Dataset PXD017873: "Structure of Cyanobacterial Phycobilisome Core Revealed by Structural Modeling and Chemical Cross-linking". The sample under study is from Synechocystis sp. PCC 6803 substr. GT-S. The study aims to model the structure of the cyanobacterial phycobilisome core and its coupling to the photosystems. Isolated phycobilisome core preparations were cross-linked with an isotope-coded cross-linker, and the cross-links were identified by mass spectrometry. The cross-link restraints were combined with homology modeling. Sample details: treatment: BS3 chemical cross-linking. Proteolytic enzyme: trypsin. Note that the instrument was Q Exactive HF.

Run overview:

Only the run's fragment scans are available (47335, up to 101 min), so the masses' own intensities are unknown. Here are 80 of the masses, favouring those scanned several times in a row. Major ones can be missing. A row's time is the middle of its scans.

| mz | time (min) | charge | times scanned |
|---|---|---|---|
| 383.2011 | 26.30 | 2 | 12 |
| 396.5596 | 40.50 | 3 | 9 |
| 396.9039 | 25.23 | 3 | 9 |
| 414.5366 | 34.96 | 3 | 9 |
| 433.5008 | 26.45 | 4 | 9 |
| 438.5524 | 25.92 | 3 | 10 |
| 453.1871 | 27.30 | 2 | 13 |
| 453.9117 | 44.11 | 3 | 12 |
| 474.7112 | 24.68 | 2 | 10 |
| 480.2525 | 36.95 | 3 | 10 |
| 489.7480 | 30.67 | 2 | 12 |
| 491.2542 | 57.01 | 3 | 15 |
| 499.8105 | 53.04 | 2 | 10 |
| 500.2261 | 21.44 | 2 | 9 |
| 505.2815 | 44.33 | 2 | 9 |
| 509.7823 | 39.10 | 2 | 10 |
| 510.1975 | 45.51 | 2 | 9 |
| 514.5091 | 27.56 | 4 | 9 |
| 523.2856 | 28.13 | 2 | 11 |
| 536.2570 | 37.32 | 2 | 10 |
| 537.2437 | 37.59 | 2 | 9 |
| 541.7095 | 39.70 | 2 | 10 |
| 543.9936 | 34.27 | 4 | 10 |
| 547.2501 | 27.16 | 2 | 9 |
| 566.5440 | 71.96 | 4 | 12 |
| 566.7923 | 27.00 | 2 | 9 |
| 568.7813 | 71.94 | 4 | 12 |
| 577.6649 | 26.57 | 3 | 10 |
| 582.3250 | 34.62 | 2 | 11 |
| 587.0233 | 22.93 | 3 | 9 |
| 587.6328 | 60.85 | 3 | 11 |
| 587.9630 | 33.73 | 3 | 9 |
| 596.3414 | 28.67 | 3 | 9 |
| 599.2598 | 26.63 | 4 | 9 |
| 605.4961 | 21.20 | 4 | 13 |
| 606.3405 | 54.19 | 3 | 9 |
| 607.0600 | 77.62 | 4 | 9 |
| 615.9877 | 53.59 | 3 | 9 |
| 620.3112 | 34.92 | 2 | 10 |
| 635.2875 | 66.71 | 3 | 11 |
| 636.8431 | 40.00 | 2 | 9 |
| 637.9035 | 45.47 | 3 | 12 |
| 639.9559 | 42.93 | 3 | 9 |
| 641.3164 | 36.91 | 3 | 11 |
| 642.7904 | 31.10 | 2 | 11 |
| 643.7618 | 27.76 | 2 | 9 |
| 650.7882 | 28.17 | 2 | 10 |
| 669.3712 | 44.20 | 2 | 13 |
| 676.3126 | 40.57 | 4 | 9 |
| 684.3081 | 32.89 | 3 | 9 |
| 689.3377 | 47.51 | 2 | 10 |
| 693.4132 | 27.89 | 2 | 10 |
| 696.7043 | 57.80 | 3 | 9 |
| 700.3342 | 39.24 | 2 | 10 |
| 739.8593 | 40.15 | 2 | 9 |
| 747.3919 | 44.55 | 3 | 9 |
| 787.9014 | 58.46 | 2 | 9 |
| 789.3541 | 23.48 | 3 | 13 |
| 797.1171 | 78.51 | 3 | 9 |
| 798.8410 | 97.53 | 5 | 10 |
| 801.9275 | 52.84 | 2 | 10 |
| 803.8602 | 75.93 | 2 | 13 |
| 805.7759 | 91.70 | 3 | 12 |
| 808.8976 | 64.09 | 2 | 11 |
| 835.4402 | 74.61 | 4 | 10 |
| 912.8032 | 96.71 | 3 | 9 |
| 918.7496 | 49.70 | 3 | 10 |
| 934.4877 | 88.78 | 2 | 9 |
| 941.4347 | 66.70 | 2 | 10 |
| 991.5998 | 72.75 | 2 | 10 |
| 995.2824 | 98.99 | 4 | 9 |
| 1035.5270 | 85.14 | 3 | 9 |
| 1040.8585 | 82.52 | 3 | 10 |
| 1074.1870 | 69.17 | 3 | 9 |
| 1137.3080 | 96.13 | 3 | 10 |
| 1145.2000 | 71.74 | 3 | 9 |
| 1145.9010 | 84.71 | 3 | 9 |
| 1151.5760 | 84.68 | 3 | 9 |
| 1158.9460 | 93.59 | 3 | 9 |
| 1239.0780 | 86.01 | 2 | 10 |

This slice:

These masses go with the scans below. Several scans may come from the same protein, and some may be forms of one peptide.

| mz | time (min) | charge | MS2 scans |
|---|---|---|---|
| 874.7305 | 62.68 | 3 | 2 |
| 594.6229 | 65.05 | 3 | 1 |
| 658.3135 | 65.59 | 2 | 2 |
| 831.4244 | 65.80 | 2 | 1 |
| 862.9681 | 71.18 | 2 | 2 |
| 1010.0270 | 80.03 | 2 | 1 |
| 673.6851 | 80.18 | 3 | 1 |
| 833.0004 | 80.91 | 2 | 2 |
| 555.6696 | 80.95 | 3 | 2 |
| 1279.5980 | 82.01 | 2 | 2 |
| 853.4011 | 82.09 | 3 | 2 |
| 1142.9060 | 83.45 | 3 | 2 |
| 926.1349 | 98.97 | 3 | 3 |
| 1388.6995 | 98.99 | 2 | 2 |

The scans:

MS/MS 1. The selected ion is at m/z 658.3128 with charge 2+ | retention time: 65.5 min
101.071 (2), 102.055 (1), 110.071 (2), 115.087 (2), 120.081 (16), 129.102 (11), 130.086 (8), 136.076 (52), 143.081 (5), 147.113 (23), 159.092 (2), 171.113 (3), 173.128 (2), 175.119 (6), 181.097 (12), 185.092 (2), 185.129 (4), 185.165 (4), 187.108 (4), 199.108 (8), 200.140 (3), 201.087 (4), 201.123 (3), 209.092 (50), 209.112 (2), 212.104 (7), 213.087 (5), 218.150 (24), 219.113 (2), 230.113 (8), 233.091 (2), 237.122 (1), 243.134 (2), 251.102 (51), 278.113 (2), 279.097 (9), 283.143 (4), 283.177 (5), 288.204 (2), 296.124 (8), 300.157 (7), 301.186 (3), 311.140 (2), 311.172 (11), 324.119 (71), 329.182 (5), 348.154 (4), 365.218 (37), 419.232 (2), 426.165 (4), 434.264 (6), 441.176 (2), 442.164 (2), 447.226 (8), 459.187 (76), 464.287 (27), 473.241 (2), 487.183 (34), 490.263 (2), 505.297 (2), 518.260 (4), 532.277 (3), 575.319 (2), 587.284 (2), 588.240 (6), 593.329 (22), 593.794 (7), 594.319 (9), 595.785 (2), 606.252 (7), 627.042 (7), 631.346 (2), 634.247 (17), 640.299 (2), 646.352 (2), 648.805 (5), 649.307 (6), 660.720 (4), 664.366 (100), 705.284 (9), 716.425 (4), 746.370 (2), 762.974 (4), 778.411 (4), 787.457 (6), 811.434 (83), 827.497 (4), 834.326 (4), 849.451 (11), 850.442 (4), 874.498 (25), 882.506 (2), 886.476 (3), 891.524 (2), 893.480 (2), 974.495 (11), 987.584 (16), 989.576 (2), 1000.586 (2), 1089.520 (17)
Peptide candidates:
* EPDYFAEVFAK: 0.99
Source protein: Catalase-peroxidase (katG, P73911)
Annotated peaks: [(664.366, "y6"), (811.434, "y7"), (324.119, "b3-H2O"), (136.076, "immonium Y"), (251.102, "internal DY-CO"), (209.092, "b2-H2O"), (365.218, "y3"), (487.183, "b4-H2O"), (464.287, "y4"), (218.150, "y2"), (147.113, "y1"), (593.329, "y5"), (1089.520, "y9"), (634.247, "b5-H2O"), (120.081, "immonium F"), (974.495, "y8"), (129.102, "y1-H2O"), (279.097, "internal DY"), (705.284, "b6-H2O"), (447.226, "internal FAEV"), (199.108, "a2"), (130.086, "y1-NH3"), (300.157, "internal AEV"), (593.794, "y10++"), (649.307, "parent-H2O++"), (213.087, "internal PD"), (283.143, "internal YF-CO"), (348.154, "internal FAE"), (834.326, "b7-H2O"), (426.165, "internal DYF"), (201.087, "internal AE"), (200.140, "y2-H2O"), (201.123, "y2-NH3"), (219.113, "internal FA"), (575.319, "y5-H2O"), (646.352, "y6-H2O"), (311.140, "internal YF"), (185.092, "internal PD-CO"), (102.055, "a1")]

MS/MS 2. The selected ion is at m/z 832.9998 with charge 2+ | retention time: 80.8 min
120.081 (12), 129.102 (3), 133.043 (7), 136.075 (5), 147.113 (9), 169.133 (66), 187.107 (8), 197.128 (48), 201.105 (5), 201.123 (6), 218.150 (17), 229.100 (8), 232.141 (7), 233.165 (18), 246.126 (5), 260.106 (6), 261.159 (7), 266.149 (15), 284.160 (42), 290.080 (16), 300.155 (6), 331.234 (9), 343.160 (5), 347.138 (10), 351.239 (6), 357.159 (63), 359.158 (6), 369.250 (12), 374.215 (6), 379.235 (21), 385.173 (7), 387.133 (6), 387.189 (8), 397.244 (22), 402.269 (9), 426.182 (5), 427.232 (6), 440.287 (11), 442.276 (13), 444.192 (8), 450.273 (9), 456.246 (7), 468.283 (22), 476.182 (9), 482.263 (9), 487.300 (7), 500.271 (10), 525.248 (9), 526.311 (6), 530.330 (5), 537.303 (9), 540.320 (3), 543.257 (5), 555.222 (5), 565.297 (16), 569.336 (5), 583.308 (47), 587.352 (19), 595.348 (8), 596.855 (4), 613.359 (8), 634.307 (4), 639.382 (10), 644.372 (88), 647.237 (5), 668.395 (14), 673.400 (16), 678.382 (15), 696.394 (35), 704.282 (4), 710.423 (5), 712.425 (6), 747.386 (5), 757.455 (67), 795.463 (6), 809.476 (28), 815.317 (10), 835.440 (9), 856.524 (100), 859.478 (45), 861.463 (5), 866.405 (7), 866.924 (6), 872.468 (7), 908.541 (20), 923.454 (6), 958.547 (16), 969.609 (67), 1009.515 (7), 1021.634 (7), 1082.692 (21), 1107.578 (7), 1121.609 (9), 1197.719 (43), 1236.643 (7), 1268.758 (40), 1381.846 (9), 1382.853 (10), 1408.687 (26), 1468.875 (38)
Peptide candidates:
* PVSLADLIVLGGGAAIAK: 0.99
Source protein: Catalase-peroxidase (katG, P73911)
Annotated peaks: [(856.524, "y10"), (644.372, "y8"), (969.609, "y11"), (757.455, "y9"), (169.133, "a2"), (197.128, "b2"), (583.308, "b6"), (1197.719, "y13"), (284.160, "b3"), (1268.758, "y14"), (1468.875, "y16"), (696.394, "b7"), (809.476, "b8"), (397.244, "b4"), (468.283, "b5"), (379.235, "y9++"), (1082.692, "y12"), (908.541, "b9"), (587.352, "y7"), (218.150, "y2"), (565.297, "b6-H2O"), (678.382, "b7-H2O"), (266.149, "b3-H2O"), (668.395, "a7"), (369.250, "a4"), (440.287, "a5"), (1382.853, "y15 13C"), (331.234, "y3"), (147.113, "y1"), (402.269, "y4"), (1381.846, "y15"), (450.273, "b5-H2O"), (187.107, "internal VS"), (387.189, "internal SLAD"), (1021.634, "b10"), (201.123, "y2-NH3"), (300.155, "internal LAD"), (530.330, "y6"), (129.102, "y1-H2O")]

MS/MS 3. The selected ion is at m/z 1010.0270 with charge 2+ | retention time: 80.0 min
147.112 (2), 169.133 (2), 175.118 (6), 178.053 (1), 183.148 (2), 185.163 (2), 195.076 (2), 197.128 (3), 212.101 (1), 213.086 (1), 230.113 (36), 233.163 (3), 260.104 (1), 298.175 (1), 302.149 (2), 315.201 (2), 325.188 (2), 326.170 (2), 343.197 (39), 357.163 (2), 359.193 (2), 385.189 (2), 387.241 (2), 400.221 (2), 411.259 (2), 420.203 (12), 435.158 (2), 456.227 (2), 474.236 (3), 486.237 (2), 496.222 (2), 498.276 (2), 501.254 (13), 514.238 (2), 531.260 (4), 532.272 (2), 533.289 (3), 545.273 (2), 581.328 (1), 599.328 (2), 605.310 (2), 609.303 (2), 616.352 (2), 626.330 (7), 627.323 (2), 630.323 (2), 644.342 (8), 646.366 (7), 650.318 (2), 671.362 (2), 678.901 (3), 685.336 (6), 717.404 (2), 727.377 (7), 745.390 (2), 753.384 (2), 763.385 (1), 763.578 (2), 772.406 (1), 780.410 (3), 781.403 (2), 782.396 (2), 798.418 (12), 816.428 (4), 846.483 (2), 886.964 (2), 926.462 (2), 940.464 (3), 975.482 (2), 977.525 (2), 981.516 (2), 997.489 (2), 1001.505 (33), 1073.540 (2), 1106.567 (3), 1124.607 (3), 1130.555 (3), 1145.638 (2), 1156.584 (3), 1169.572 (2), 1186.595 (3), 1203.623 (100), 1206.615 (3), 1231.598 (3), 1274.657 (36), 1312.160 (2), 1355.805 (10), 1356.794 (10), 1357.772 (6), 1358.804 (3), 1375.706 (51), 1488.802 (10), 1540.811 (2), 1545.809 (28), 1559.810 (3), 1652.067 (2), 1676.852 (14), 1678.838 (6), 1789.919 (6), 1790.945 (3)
Peptide candidates:
* TQLMGLTAPEMTVLIGGMR: 0.99
Source protein: Catalase-peroxidase (katG, P73911)
Annotated peaks: [(1203.623, "y11"), (1375.706, "y13"), (343.197, "b3"), (230.113, "b2"), (1274.657, "y12"), (1001.505, "parent-NH3++"), (1545.809, "y15"), (1676.852, "y16"), (798.418, "b8-H2O"), (420.203, "y4"), (644.342, "b6"), (727.377, "b7-H2O"), (646.366, "y6"), (626.330, "b6-H2O"), (175.118, "y1"), (1789.919, "y17"), (531.260, "b5"), (816.428, "b8"), (1106.567, "y10"), (533.289, "y5"), (474.236, "b4"), (1186.595, "y11-NH3"), (846.483, "y8"), (886.964, "y17-NH3++"), (745.390, "b7"), (977.525, "y9"), (616.352, "a6"), (545.273, "y10-NH3++"), (325.188, "b3-H2O"), (326.170, "b3-NH3"), (315.201, "a3"), (456.227, "b4-H2O"), (212.101, "b2-H2O"), (213.086, "b2-NH3")]

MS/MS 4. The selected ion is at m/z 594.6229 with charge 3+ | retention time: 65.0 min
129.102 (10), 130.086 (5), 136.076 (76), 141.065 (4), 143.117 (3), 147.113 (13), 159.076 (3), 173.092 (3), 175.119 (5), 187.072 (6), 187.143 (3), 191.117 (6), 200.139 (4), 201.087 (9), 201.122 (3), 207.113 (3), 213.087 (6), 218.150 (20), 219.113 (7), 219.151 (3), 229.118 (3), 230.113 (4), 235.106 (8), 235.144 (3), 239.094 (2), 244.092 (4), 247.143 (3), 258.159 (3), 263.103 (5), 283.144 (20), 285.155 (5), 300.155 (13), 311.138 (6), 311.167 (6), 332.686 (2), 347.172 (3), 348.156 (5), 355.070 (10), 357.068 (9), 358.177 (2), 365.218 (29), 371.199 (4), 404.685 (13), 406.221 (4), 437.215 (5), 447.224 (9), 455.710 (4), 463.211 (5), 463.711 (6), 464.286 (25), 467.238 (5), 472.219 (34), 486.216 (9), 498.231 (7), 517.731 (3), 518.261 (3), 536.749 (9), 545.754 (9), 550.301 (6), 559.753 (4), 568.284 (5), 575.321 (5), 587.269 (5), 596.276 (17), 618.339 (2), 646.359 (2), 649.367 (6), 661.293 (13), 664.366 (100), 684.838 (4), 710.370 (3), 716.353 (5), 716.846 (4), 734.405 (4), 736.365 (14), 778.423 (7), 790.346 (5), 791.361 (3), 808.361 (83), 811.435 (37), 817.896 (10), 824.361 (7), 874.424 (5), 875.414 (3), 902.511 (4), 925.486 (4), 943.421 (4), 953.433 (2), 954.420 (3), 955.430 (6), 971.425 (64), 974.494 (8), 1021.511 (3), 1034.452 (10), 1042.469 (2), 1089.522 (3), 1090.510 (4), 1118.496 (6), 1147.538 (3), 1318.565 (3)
Compared with scan 1, this peptide measures about 466.24 Da heavier. Shared peaks include that scan's y1, y2, y3, y4, y6, y7, y8 and y9.
Peptide candidates:
* FYREPDYFAEVFAK: 0.99
Source protein: Catalase-peroxidase (katG, P73911)
Annotated peaks: [(664.366, "y6"), (808.361, "b6"), (136.076, "immonium Y"), (971.425, "b7"), (811.435, "y7"), (365.218, "y3"), (464.286, "y4"), (283.144, "a2"), (218.150, "y2"), (736.365, "y12++"), (300.155, "internal AEV"), (404.685, "b6++"), (147.113, "y1"), (817.896, "y13++"), (129.102, "y1-H2O"), (486.216, "b7++"), (536.749, "y9-NH3++"), (201.087, "internal AE"), (447.224, "internal FAEV"), (974.494, "y8"), (498.231, "internal REPD"), (219.113, "internal FA"), (191.117, "internal FA-CO"), (1118.496, "b8"), (213.087, "internal PD"), (311.138, "b2"), (575.321, "y5-H2O"), (348.156, "internal FAE"), (790.346, "b6-H2O"), (467.238, "b3"), (130.086, "y1-NH3"), (200.139, "y2-H2O"), (559.753, "b8++"), (406.221, "y7++"), (219.151, "internal VF-CO"), (229.118, "internal EV"), (1318.565, "b10"), (347.172, "b5++"), (173.092, "internal AE-CO"), (1089.522, "y9"), (247.143, "internal VF"), (201.122, "y2-NH3"), (332.686, "y6++"), (646.359, "y6-H2O")]

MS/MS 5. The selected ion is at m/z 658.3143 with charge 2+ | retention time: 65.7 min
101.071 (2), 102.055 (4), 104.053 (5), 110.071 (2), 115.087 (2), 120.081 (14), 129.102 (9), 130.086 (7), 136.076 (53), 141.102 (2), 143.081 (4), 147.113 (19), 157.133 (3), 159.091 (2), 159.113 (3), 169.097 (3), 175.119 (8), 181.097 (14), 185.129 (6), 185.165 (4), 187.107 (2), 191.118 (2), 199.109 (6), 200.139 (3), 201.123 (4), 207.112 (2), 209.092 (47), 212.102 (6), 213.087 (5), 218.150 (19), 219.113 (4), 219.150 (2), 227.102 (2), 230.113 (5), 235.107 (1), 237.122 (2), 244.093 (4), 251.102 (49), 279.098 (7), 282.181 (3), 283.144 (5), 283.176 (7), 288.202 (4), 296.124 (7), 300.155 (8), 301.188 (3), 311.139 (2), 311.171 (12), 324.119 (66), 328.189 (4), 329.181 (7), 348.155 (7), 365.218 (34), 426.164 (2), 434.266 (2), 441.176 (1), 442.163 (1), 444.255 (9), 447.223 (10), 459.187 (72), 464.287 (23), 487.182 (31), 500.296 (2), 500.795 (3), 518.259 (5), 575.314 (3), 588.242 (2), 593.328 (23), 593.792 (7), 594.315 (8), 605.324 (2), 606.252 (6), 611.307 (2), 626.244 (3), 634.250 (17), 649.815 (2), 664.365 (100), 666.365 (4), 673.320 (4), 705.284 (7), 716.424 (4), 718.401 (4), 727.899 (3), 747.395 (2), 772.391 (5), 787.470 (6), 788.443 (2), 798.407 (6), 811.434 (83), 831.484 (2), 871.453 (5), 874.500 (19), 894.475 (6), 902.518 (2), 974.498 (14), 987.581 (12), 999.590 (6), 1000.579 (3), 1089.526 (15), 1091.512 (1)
The same precursor as scan 1 and at about the same time. Recurring here: that scan's y3, y4, y5, y6, y7, y8, y9 and y10++.
Peptide candidates:
* EPDYFAEVFAK: 0.99
Source protein: Catalase-peroxidase (katG, P73911)
Annotated peaks: [(664.365, "y6"), (811.434, "y7"), (324.119, "b3-H2O"), (136.076, "immonium Y"), (251.102, "internal DY-CO"), (209.092, "b2-H2O"), (365.218, "y3"), (487.182, "b4-H2O"), (593.328, "y5"), (464.287, "y4"), (147.113, "y1"), (218.150, "y2"), (634.250, "b5-H2O"), (1089.526, "y9"), (120.081, "immonium F"), (974.498, "y8"), (447.223, "internal FAEV"), (129.102, "y1-H2O"), (300.155, "internal AEV"), (705.284, "b6-H2O"), (279.098, "internal DY"), (348.155, "internal FAE"), (593.792, "y10++"), (130.086, "y1-NH3"), (199.109, "a2"), (213.087, "internal PD"), (283.144, "internal YF-CO"), (219.113, "internal FA"), (201.123, "y2-NH3"), (102.055, "a1"), (575.314, "y5-H2O"), (200.139, "y2-H2O"), (191.118, "internal FA-CO"), (311.139, "internal YF"), (426.164, "internal DYF"), (227.102, "b2")]

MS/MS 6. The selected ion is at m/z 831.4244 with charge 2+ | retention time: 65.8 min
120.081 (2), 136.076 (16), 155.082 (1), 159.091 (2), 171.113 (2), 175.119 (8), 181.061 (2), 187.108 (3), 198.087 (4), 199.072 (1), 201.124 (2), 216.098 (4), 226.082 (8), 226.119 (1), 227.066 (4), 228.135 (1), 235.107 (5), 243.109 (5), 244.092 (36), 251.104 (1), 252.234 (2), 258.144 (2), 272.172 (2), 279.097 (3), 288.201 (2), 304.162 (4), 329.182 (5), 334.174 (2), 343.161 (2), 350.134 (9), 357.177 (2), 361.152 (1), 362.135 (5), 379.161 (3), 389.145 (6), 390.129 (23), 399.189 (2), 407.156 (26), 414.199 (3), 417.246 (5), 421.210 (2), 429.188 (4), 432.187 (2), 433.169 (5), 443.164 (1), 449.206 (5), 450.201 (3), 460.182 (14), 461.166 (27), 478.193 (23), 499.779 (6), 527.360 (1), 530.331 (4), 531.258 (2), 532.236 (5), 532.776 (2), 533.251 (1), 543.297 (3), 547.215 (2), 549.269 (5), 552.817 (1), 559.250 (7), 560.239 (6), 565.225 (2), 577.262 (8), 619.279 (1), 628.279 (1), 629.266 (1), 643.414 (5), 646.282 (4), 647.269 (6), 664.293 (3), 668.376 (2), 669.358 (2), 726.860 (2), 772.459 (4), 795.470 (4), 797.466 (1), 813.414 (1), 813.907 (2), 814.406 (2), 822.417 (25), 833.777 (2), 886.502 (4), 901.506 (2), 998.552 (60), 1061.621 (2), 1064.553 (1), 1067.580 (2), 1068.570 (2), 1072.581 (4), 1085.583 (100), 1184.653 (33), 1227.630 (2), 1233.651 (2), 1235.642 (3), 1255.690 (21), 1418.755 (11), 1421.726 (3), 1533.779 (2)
Peptide candidates:
* QDYAVSPEELLLER: 0.99
Source protein: Catalase-peroxidase (katG, P73911)
Annotated peaks: [(1085.583, "y9"), (998.552, "y8"), (244.092, "b2"), (1184.653, "y10"), (461.166, "b4-NH3"), (407.156, "b3"), (822.417, "parent-H2O++"), (478.193, "b4"), (390.129, "b3-NH3"), (1255.690, "y11"), (136.076, "immonium Y"), (460.182, "b4-H2O"), (1418.755, "y12"), (350.134, "internal DYA"), (175.119, "y1"), (577.262, "b5"), (226.082, "b2-H2O"), (559.250, "b5-H2O"), (647.269, "b6-NH3"), (560.239, "b5-NH3"), (389.145, "b3-H2O"), (499.779, "y8++"), (549.269, "a5"), (417.246, "y3"), (643.414, "y5"), (235.107, "internal YA"), (449.206, "internal DYAV"), (227.066, "b2-NH3"), (304.162, "y2"), (216.098, "a2"), (530.331, "y4"), (772.459, "y6"), (646.282, "b6-H2O"), (279.097, "internal DY"), (450.201, "a4"), (187.108, "internal VS"), (664.293, "b6"), (543.297, "y9++"), (379.161, "a3"), (1533.779, "y13"), (901.506, "y7"), (334.174, "internal YAV"), (421.210, "internal YAVS"), (1067.580, "y9-H2O"), (258.144, "internal AVS"), (171.113, "internal AV"), (251.104, "internal DY-CO")]

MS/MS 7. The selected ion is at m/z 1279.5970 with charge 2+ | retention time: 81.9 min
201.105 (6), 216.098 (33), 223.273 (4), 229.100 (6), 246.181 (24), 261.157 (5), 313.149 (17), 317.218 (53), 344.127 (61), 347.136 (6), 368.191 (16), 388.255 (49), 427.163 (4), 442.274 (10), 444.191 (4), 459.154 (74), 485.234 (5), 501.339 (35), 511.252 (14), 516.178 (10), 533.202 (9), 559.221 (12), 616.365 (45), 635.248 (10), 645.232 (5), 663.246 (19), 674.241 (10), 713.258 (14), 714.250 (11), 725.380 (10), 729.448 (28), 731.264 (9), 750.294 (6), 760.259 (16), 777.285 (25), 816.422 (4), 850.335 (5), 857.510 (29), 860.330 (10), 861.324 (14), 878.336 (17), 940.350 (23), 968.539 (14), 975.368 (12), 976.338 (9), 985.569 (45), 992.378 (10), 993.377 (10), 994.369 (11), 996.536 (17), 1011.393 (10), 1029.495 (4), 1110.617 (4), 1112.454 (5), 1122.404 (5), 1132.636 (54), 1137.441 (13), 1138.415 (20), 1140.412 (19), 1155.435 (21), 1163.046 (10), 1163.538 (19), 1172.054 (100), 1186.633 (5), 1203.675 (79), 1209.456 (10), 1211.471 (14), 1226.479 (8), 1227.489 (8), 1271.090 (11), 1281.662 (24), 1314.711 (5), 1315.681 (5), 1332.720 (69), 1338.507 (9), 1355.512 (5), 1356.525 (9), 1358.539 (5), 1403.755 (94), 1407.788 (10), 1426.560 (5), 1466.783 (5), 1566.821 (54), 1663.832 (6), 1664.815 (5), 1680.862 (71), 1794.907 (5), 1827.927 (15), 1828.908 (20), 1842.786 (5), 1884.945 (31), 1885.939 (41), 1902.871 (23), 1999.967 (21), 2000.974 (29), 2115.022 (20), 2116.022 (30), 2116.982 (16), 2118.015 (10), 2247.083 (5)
Peptide candidates:
* TNPMDDGFNYAEAFQQLDLAAVK: 0.99
Source protein: Catalase-peroxidase (katG, P73911)
Annotated peaks: [(1172.054, "y21++"), (1403.755, "y13"), (1203.675, "y11"), (459.154, "internal PMDD"), (1680.862, "y15"), (1332.720, "y12"), (344.127, "internal PMD"), (1566.821, "y14"), (1132.636, "y10"), (317.218, "y3"), (388.255, "y4"), (985.569, "y9"), (616.365, "y6"), (1885.939, "y17 13C"), (501.339, "y5"), (216.098, "b2"), (1884.945, "y17"), (2116.022, "y19 13C"), (2000.974, "y18 13C"), (857.510, "y8"), (729.448, "y7"), (246.181, "y2"), (1155.435, "b10"), (1999.967, "y18"), (1138.415, "b10-NH3"), (2115.022, "y19"), (1163.538, "y21-NH3++"), (663.246, "internal PMDDGF"), (313.149, "b3"), (878.336, "b8"), (1827.927, "y16"), (968.539, "y9-NH3"), (713.258, "b7-H2O"), (1137.441, "b10-H2O"), (559.221, "b5"), (1271.090, "parent-NH3++"), (1209.456, "b11-NH3"), (860.330, "b8-H2O"), (516.178, "internal PMDDG"), (993.377, "b9 13C"), (1163.046, "y21-H2O++"), (992.378, "b9"), (674.241, "b6"), (1338.507, "b12-NH3"), (731.264, "b7"), (1227.489, "b11 13C"), (1226.479, "b11"), (201.105, "internal PM-CO"), (229.100, "internal PM"), (1663.832, "y15-NH3"), (1315.681, "y12-NH3"), (1355.512, "b12"), (1186.633, "y11-NH3"), (1426.560, "b13"), (485.234, "internal QQLD"), (850.335, "a8"), (1314.711, "y12-H2O"), (427.163, "b4-NH3"), (444.191, "b4")]

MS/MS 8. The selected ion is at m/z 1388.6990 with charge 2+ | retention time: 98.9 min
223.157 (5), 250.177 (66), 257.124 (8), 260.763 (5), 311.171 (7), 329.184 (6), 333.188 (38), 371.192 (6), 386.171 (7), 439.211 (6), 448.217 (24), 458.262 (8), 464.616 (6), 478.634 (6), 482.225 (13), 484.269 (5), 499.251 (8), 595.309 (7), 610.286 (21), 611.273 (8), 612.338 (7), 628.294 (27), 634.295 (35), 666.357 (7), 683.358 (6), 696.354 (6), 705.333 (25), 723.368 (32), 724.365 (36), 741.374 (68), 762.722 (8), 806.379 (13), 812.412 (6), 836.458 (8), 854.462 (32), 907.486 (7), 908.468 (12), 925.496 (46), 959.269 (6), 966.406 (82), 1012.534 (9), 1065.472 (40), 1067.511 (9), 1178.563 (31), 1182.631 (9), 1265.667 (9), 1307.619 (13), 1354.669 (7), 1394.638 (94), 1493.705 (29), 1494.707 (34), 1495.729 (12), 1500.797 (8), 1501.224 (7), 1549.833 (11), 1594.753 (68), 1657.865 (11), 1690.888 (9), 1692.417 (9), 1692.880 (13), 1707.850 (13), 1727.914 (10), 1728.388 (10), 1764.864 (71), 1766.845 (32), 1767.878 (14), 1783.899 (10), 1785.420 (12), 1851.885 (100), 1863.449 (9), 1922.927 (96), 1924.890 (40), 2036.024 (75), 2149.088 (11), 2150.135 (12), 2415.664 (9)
Peptide candidates:
* ELEQQILASGLTVSELVC[Carbamidomethyl]TAWDSAR: 0.99
Source protein: Catalase-peroxidase (katG, P73911)
Annotated peaks: [(1851.885, "y17"), (1922.927, "y18"), (1394.638, "y12"), (966.406, "y8"), (2036.024, "y19"), (1764.864, "y16"), (1594.753, "y14"), (741.374, "b6"), (925.496, "b8"), (1065.472, "y9"), (333.188, "y3"), (724.365, "b6-NH3"), (634.295, "y5"), (1494.707, "y13 13C"), (723.368, "b6-H2O"), (854.462, "b7"), (1178.563, "y10"), (1493.705, "y13"), (628.294, "b5"), (705.333, "y6"), (448.217, "y4"), (610.286, "b5-H2O"), (1707.850, "y15"), (1307.619, "y11"), (482.225, "b4-H2O"), (806.379, "y7"), (908.468, "b8-NH3"), (2149.088, "y20"), (1182.631, "b11"), (1265.667, "b12-H2O"), (1012.534, "b9"), (611.273, "b5-NH3"), (836.458, "b7-H2O"), (257.124, "internal QQ"), (499.251, "internal LEQQ"), (907.486, "b8-H2O"), (329.184, "internal LASG"), (371.192, "internal LEQ")]

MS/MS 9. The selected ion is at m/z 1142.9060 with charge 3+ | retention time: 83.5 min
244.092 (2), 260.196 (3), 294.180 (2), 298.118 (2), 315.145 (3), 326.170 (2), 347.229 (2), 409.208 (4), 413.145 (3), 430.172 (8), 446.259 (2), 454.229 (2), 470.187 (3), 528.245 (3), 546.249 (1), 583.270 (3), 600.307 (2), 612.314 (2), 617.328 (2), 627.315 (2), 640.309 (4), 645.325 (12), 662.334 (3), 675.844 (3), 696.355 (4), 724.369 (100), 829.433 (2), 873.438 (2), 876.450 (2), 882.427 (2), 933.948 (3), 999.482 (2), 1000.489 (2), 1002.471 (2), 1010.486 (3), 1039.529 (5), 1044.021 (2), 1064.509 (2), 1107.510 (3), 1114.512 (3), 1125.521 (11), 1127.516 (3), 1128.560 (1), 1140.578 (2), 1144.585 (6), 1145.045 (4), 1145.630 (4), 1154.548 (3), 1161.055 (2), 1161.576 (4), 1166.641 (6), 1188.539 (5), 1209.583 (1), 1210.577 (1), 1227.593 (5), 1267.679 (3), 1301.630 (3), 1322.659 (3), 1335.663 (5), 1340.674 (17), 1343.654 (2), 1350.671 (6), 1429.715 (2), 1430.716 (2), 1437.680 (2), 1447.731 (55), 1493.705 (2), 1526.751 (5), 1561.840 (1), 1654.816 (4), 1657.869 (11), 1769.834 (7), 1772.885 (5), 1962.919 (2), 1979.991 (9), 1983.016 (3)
Peptide candidates:
* YLGPDVPQEDLIWQDPIPPVDYTLSEGEIK: 0.99
Source protein: Catalase-peroxidase (katG, P73911)
Annotated peaks: [(724.369, "y13++"), (1447.731, "y13"), (1340.674, "b12"), (645.325, "b6"), (1657.869, "y15"), (1979.991, "b17"), (430.172, "internal WQD"), (1769.834, "b15"), (1350.671, "y12"), (1227.593, "b11"), (1772.885, "y16"), (1039.529, "y9"), (1526.751, "b13"), (696.355, "internal PQEDLI"), (409.208, "internal PDVP"), (1654.816, "b14"), (260.196, "y2"), (675.844, "y12++"), (1154.548, "y10"), (662.334, "y6"), (1322.659, "b12-H2O"), (315.145, "internal WQ"), (1114.512, "b10"), (583.270, "internal PQEDL"), (470.187, "internal PQED"), (528.245, "b5-H2O"), (1000.489, "b9 13C"), (244.092, "internal QD"), (627.315, "y11++"), (999.482, "b9"), (326.170, "internal DPI"), (829.433, "y15++"), (446.259, "y4"), (617.328, "a6"), (454.229, "internal VPQE"), (1430.716, "y13-NH3"), (294.180, "internal PPV"), (1962.919, "b17-NH3"), (1429.715, "y13-H2O"), (1044.021, "y18++"), (1210.577, "b11-NH3"), (1209.583, "b11-H2O"), (546.249, "b5")]

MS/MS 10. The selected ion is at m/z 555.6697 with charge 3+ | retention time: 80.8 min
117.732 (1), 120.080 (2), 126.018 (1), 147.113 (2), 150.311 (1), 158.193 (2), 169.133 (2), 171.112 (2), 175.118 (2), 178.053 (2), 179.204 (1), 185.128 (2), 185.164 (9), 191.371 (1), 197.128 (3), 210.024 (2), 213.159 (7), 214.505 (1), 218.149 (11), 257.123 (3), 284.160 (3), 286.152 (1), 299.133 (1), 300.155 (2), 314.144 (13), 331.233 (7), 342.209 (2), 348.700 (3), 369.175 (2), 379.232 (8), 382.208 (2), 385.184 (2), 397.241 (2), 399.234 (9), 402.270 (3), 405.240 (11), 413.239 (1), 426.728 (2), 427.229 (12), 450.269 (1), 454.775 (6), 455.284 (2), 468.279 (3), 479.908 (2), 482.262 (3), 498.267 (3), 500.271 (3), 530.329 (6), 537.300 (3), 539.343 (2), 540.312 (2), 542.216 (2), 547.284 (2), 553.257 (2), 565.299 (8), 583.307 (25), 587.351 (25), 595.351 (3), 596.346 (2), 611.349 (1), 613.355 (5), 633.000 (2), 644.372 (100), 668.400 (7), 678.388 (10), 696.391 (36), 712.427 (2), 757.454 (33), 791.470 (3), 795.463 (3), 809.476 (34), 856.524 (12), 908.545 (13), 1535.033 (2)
Same neutral mass as scan 2, in a different charge state and at about the same time. Shared peaks include scan 2's y3, y4, y6, y7, y8, y9, y9++ and y10.
Peptide candidates:
* PVSLADLIVLGGGAAIAK: 0.99
Source protein: Catalase-peroxidase (katG, P73911)
Annotated peaks: [(644.372, "y8"), (696.391, "b7"), (809.476, "b8"), (757.454, "y9"), (583.307, "b6"), (587.351, "y7"), (908.545, "b9"), (856.524, "y10"), (218.149, "y2"), (678.388, "b7-H2O"), (185.164, "internal IV-CO"), (379.232, "y9++"), (565.299, "b6-H2O"), (331.233, "y3"), (668.400, "a7"), (213.159, "internal IV"), (530.329, "y6"), (402.270, "y4"), (257.123, "internal GGAA"), (468.279, "b5"), (284.160, "b3"), (791.470, "b8-H2O"), (197.128, "b2"), (171.112, "internal LG"), (147.113, "y1"), (397.241, "b4"), (169.133, "a2"), (185.128, "internal LA"), (300.155, "internal LAD"), (450.269, "b5-H2O"), (413.239, "internal LADL")]

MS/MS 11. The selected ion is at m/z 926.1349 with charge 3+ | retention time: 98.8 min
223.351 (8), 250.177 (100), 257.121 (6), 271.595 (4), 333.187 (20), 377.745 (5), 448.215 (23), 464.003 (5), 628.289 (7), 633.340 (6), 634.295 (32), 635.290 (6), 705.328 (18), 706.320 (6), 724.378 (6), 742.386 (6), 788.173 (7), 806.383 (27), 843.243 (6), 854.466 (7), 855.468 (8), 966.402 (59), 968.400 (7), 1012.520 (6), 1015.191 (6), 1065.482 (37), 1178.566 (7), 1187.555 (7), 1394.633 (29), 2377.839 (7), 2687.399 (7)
The same neutral mass as scan 8, in a different charge state and at about the same time. Shared peaks include that scan's y4, y5, y6, y7, y8, y9, y10 and y12.
Peptide candidates:
* ELEQQILASGLTVSELVC[Carbamidomethyl]TAWDSAR: 0.99
Source protein: Catalase-peroxidase (katG, P73911)
Annotated peaks: [(966.402, "y8"), (1065.482, "y9"), (634.295, "y5"), (1394.633, "y12"), (806.383, "y7"), (448.215, "y4"), (333.187, "y3"), (705.328, "y6"), (1178.566, "y10"), (628.289, "b5"), (854.466, "b7"), (1012.520, "b9")]

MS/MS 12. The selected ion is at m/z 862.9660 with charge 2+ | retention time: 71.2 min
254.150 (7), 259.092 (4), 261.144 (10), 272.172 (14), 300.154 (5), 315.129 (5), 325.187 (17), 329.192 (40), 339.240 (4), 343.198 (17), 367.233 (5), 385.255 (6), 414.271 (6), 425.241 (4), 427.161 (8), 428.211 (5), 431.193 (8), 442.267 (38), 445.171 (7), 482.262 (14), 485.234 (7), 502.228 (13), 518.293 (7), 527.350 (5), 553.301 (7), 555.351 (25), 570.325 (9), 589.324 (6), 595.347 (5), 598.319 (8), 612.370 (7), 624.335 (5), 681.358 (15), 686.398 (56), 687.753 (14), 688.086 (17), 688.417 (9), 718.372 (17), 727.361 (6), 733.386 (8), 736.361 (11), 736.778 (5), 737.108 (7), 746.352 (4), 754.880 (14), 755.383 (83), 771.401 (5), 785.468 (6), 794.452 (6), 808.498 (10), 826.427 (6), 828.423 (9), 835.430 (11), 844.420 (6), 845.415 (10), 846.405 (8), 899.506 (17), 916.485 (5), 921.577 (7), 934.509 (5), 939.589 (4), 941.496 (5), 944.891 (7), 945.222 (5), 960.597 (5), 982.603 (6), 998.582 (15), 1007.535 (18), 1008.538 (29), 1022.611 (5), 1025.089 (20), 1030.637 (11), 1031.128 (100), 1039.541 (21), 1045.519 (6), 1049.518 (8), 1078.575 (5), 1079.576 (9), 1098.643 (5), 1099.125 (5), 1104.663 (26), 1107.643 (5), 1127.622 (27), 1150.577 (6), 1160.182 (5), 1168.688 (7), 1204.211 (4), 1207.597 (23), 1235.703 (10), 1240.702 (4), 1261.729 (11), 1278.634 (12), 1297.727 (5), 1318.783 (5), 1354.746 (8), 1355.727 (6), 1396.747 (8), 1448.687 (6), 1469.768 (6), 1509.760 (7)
Peptide candidates:
* AALDGGIEVNVPFLPGR: 0.99
Source protein: Catalase-peroxidase (katG, P73911)
Annotated peaks: [(686.398, "y6"), (329.192, "y3"), (1127.622, "y10"), (1039.541, "b11"), (899.506, "y8"), (998.582, "y9"), (570.325, "a7"), (598.319, "b7"), (1354.746, "y13"), (1396.747, "b14"), (485.234, "b6"), (785.468, "y7"), (1469.768, "y14"), (727.361, "b8"), (826.427, "b9"), (1297.727, "y12"), (300.154, "internal ALD"), (428.211, "b5"), (1240.702, "y11")]

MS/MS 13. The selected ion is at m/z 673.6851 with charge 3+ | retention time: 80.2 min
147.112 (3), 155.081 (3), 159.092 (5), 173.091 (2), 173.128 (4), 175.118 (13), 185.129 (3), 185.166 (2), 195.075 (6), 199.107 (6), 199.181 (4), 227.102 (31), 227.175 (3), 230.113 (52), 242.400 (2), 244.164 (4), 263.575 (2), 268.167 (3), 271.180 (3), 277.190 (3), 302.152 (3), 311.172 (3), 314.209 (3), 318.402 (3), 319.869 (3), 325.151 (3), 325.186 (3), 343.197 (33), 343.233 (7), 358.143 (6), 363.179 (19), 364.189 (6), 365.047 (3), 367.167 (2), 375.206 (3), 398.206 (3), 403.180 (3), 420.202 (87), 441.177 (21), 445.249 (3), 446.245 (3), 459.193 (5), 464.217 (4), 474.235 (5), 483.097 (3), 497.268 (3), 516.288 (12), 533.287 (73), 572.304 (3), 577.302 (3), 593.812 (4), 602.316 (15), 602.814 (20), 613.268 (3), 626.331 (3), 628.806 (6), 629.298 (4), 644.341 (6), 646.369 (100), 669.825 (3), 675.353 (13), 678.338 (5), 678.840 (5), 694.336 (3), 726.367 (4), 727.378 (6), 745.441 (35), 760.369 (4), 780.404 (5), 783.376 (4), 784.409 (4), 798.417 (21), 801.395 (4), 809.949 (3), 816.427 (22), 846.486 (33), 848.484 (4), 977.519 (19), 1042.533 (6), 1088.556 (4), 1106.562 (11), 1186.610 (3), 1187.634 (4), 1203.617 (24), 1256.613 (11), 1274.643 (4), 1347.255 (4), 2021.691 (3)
The same neutral mass as scan 3, in a different charge state and at about the same time. Shared peaks include scan 3's y4, y5, y6, y8, y9, y10, y11 and y12.
Peptide candidates:
* TQLMGLTAPEMTVLIGGMR: 0.99
Source protein: Catalase-peroxidase (katG, P73911)
Annotated peaks: [(646.369, "y6"), (420.202, "y4"), (533.287, "y5"), (230.113, "b2"), (745.441, "y7"), (343.197, "b3"), (846.486, "y8"), (227.102, "internal PE"), (1203.617, "y11"), (816.427, "b8"), (798.417, "b8-H2O"), (602.814, "y11++ 13C"), (363.179, "y3"), (977.519, "y9"), (602.316, "y11++"), (175.118, "y1"), (1106.562, "y10"), (1256.613, "b12-H2O"), (358.143, "internal PEM"), (199.107, "internal PE-CO"), (1042.533, "b10"), (727.378, "b7-H2O"), (644.341, "b6"), (474.235, "b4"), (459.193, "internal PEMT"), (199.181, "internal LI-CO"), (593.812, "y11-NH3++"), (1088.556, "y10-H2O"), (1274.643, "y12"), (626.331, "b6-H2O"), (445.249, "internal MTVL"), (227.175, "internal LI"), (1186.610, "y11-NH3"), (325.186, "b3-H2O"), (446.245, "a4"), (314.209, "internal TVL"), (403.180, "y4-NH3"), (155.081, "internal TA-H2O"), (302.152, "internal LMG"), (173.091, "internal TA")]

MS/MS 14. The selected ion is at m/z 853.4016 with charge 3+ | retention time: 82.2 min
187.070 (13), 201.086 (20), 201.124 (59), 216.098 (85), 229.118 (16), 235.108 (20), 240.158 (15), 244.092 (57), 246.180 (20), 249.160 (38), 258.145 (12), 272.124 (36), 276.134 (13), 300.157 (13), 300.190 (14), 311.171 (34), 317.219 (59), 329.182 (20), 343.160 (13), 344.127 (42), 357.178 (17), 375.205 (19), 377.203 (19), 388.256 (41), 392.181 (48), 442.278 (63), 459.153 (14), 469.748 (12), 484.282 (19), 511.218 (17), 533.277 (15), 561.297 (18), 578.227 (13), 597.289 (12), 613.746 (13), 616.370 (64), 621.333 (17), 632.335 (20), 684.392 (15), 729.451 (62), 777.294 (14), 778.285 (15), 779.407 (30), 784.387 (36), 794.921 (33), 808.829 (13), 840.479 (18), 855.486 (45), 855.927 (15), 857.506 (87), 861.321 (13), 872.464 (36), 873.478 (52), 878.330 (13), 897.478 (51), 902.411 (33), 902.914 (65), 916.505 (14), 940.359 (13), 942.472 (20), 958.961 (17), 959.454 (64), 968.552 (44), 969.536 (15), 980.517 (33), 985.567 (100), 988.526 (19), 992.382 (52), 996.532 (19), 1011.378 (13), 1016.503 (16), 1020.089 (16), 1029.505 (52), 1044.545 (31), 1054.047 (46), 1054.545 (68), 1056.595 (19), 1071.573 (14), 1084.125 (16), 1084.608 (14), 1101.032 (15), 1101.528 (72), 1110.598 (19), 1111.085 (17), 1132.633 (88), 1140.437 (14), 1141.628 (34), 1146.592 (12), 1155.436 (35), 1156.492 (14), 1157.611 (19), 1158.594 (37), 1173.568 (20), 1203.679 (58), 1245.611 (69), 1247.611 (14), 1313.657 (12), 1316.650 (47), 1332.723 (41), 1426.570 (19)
The same neutral mass as scan 7, in a different charge state and at about the same time. Recurring here: that scan's y4, y6, y7, y8, y9, y10, y11 and y12.
Peptide candidates:
* TNPMDDGFNYAEAFQQLDLAAVK: 0.99
Source protein: Catalase-peroxidase (katG, P73911)
Annotated peaks: [(985.567, "y9"), (1132.633, "y10"), (857.506, "y8"), (216.098, "b2"), (616.370, "y6"), (729.451, "y7"), (317.219, "y3"), (1203.679, "y11"), (992.382, "b9"), (968.552, "y9-NH3"), (344.127, "internal PMD"), (1332.723, "y12"), (388.256, "y4"), (272.124, "internal AEA"), (1155.436, "b10"), (246.180, "y2"), (484.282, "y9-H2O++"), (1426.570, "b13"), (840.479, "y8-NH3"), (357.178, "internal QLD"), (300.190, "y3-NH3"), (459.153, "internal PMDD"), (861.321, "b8-NH3"), (878.330, "b8"), (300.157, "internal DLA")]

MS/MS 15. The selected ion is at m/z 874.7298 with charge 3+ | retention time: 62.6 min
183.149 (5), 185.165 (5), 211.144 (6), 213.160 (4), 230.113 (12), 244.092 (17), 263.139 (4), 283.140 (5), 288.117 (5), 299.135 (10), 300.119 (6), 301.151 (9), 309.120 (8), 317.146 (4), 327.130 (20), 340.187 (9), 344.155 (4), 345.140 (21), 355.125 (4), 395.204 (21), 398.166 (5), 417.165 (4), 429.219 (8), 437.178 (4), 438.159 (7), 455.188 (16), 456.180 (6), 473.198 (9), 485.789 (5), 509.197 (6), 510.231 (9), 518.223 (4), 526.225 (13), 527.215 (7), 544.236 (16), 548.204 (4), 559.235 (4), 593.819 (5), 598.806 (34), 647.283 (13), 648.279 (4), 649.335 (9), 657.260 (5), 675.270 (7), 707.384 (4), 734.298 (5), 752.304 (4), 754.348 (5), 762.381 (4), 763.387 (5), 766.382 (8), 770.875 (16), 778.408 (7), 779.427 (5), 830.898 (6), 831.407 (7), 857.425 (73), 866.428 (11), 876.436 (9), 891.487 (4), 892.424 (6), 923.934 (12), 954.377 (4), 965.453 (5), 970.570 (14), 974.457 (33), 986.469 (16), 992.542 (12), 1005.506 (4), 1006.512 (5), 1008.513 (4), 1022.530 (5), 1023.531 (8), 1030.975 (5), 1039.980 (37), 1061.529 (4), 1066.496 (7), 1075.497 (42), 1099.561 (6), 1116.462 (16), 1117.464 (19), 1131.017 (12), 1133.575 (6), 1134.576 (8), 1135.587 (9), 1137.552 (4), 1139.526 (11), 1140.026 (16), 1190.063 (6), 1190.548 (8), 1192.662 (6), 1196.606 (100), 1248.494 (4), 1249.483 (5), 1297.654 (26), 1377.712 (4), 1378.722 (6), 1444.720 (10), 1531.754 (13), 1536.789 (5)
Peptide candidates:
* GDATQAMTDAESFTPLEPIHDGYR: 0.99
Source protein: Catalase-peroxidase (katG, P73911)
Annotated peaks: [(1196.606, "y10"), (857.425, "y7"), (1075.497, "y19++"), (1039.980, "y18++"), (598.806, "y10++"), (974.457, "y17++"), (1297.654, "y11"), (345.140, "b4"), (395.204, "y3"), (327.130, "b4-H2O"), (244.092, "b3"), (1140.026, "y20++ 13C"), (455.188, "b5-H2O"), (544.236, "b6"), (986.469, "y8"), (1531.754, "y13"), (647.283, "y5"), (526.225, "b6-H2O"), (1131.017, "y20-NH3++"), (923.934, "y16++"), (230.113, "internal TQ"), (866.428, "y15++"), (1139.526, "y20++"), (1444.720, "y12"), (473.198, "b5"), (340.187, "internal PLE"), (301.151, "internal ATQ"), (649.335, "y11++"), (510.231, "y4"), (766.382, "y13++"), (429.219, "y7++"), (831.407, "y14++ 13C"), (1066.496, "y19-H2O++"), (527.215, "b6-NH3"), (675.270, "b7"), (1099.561, "y9"), (211.144, "internal PL"), (830.898, "y14++"), (283.140, "internal ATQ-H2O"), (183.149, "internal PL-CO"), (1030.975, "y18-H2O++"), (657.260, "b7-H2O"), (288.117, "internal DAT"), (965.453, "y17-H2O++"), (317.146, "a4"), (417.165, "internal TDAE")]

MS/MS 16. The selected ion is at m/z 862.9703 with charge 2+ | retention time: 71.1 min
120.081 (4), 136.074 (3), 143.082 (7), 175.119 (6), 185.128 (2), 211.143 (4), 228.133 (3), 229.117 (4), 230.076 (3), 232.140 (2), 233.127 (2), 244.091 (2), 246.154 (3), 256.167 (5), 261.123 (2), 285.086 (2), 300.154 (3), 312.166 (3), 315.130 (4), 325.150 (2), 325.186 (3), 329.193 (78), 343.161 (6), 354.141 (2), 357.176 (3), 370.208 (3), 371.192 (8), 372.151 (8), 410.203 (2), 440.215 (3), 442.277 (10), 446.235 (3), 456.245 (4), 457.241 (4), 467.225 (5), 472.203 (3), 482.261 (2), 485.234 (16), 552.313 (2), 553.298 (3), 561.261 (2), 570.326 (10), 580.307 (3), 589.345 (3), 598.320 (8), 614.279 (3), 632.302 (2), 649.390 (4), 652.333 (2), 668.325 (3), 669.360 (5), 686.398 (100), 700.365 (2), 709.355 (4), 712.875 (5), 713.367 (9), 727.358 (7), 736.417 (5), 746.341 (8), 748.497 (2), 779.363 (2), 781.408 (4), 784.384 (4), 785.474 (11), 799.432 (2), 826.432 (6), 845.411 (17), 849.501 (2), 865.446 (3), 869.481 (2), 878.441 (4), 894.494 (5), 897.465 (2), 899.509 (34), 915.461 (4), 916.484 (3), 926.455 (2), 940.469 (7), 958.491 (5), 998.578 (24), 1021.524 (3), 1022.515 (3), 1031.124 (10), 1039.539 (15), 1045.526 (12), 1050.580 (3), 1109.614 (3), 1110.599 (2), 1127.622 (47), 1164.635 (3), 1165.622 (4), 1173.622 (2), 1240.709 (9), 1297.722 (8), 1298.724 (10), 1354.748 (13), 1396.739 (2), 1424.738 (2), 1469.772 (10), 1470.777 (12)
Same precursor as scan 12 and at about the same time. Recurring here: that scan's y7, y8, y9, y10, y11, y12, y13 and y14.
Peptide candidates:
* AALDGGIEVNVPFLPGR: 0.99
Source protein: Catalase-peroxidase (katG, P73911)
Annotated peaks: [(686.398, "y6"), (329.193, "y3"), (1127.622, "y10"), (899.509, "y8"), (998.578, "y9"), (485.234, "b6"), (1039.539, "b11"), (1354.748, "y13"), (1470.777, "y14 13C"), (785.474, "y7"), (570.326, "a7"), (442.277, "y4"), (1469.772, "y14"), (1298.724, "y12 13C"), (1240.709, "y11"), (1297.722, "y12"), (598.320, "b7"), (371.192, "b4"), (143.082, "b2"), (727.358, "b8"), (940.469, "b10"), (175.119, "y1"), (343.161, "internal EVN"), (826.432, "b9"), (256.167, "b3"), (467.225, "b6-H2O"), (120.081, "immonium F"), (229.117, "internal LD"), (457.241, "a6"), (709.355, "b8-H2O"), (211.143, "internal LP"), (456.245, "internal IEVN"), (1022.515, "b11-NH3"), (589.345, "y5"), (300.154, "internal ALD"), (312.166, "y3-NH3"), (580.307, "b7-H2O"), (1021.524, "b11-H2O"), (230.076, "internal DGG"), (1109.614, "y10-H2O"), (357.176, "internal ALDG"), (228.133, "internal GGI"), (1396.739, "b14"), (232.140, "y2"), (1110.599, "y10-NH3"), (410.203, "b5-H2O"), (325.150, "internal EVN-H2O"), (185.128, "internal AL")]

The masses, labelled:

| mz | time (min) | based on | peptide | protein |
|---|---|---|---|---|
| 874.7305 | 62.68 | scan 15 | GDATQAMTDAESFTPLEPIHDGYR | katG |
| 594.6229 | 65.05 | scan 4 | FYREPDYFAEVFAK | katG |
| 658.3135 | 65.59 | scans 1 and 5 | EPDYFAEVFAK | katG |
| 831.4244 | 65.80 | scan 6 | QDYAVSPEELLLER | katG |
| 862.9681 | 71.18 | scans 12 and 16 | AALDGGIEVNVPFLPGR | katG |
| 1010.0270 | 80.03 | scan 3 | TQLMGLTAPEMTVLIGGMR | katG |
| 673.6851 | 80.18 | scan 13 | TQLMGLTAPEMTVLIGGMR | katG |
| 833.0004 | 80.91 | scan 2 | PVSLADLIVLGGGAAIAK | katG |
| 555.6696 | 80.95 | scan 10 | PVSLADLIVLGGGAAIAK | katG |
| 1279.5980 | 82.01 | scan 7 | TNPMDDGFNYAEAFQQLDLAAVK | katG |
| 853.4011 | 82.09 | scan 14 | TNPMDDGFNYAEAFQQLDLAAVK | katG |
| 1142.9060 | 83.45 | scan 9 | YLGPDVPQEDLIWQDPIPPVDYTLSEGEIK | katG |
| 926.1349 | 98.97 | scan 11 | ELEQQILASGLTVSELVC[Carbamidomethyl]TAWDSAR | katG |
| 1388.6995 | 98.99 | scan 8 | ELEQQILASGLTVSELVC[Carbamidomethyl]TAWDSAR | katG |

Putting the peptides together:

- Scans 1, 2, 3, 4, 5, 6, 7, 8, 9, 10, 11, 12, 13, 14, 15 and 16: 10 peptides of Catalase-peroxidase (katG, P73911). These scans cover residues 70-92, 418-431, 447-501, 550-608 and 613-645 of its 754 residues.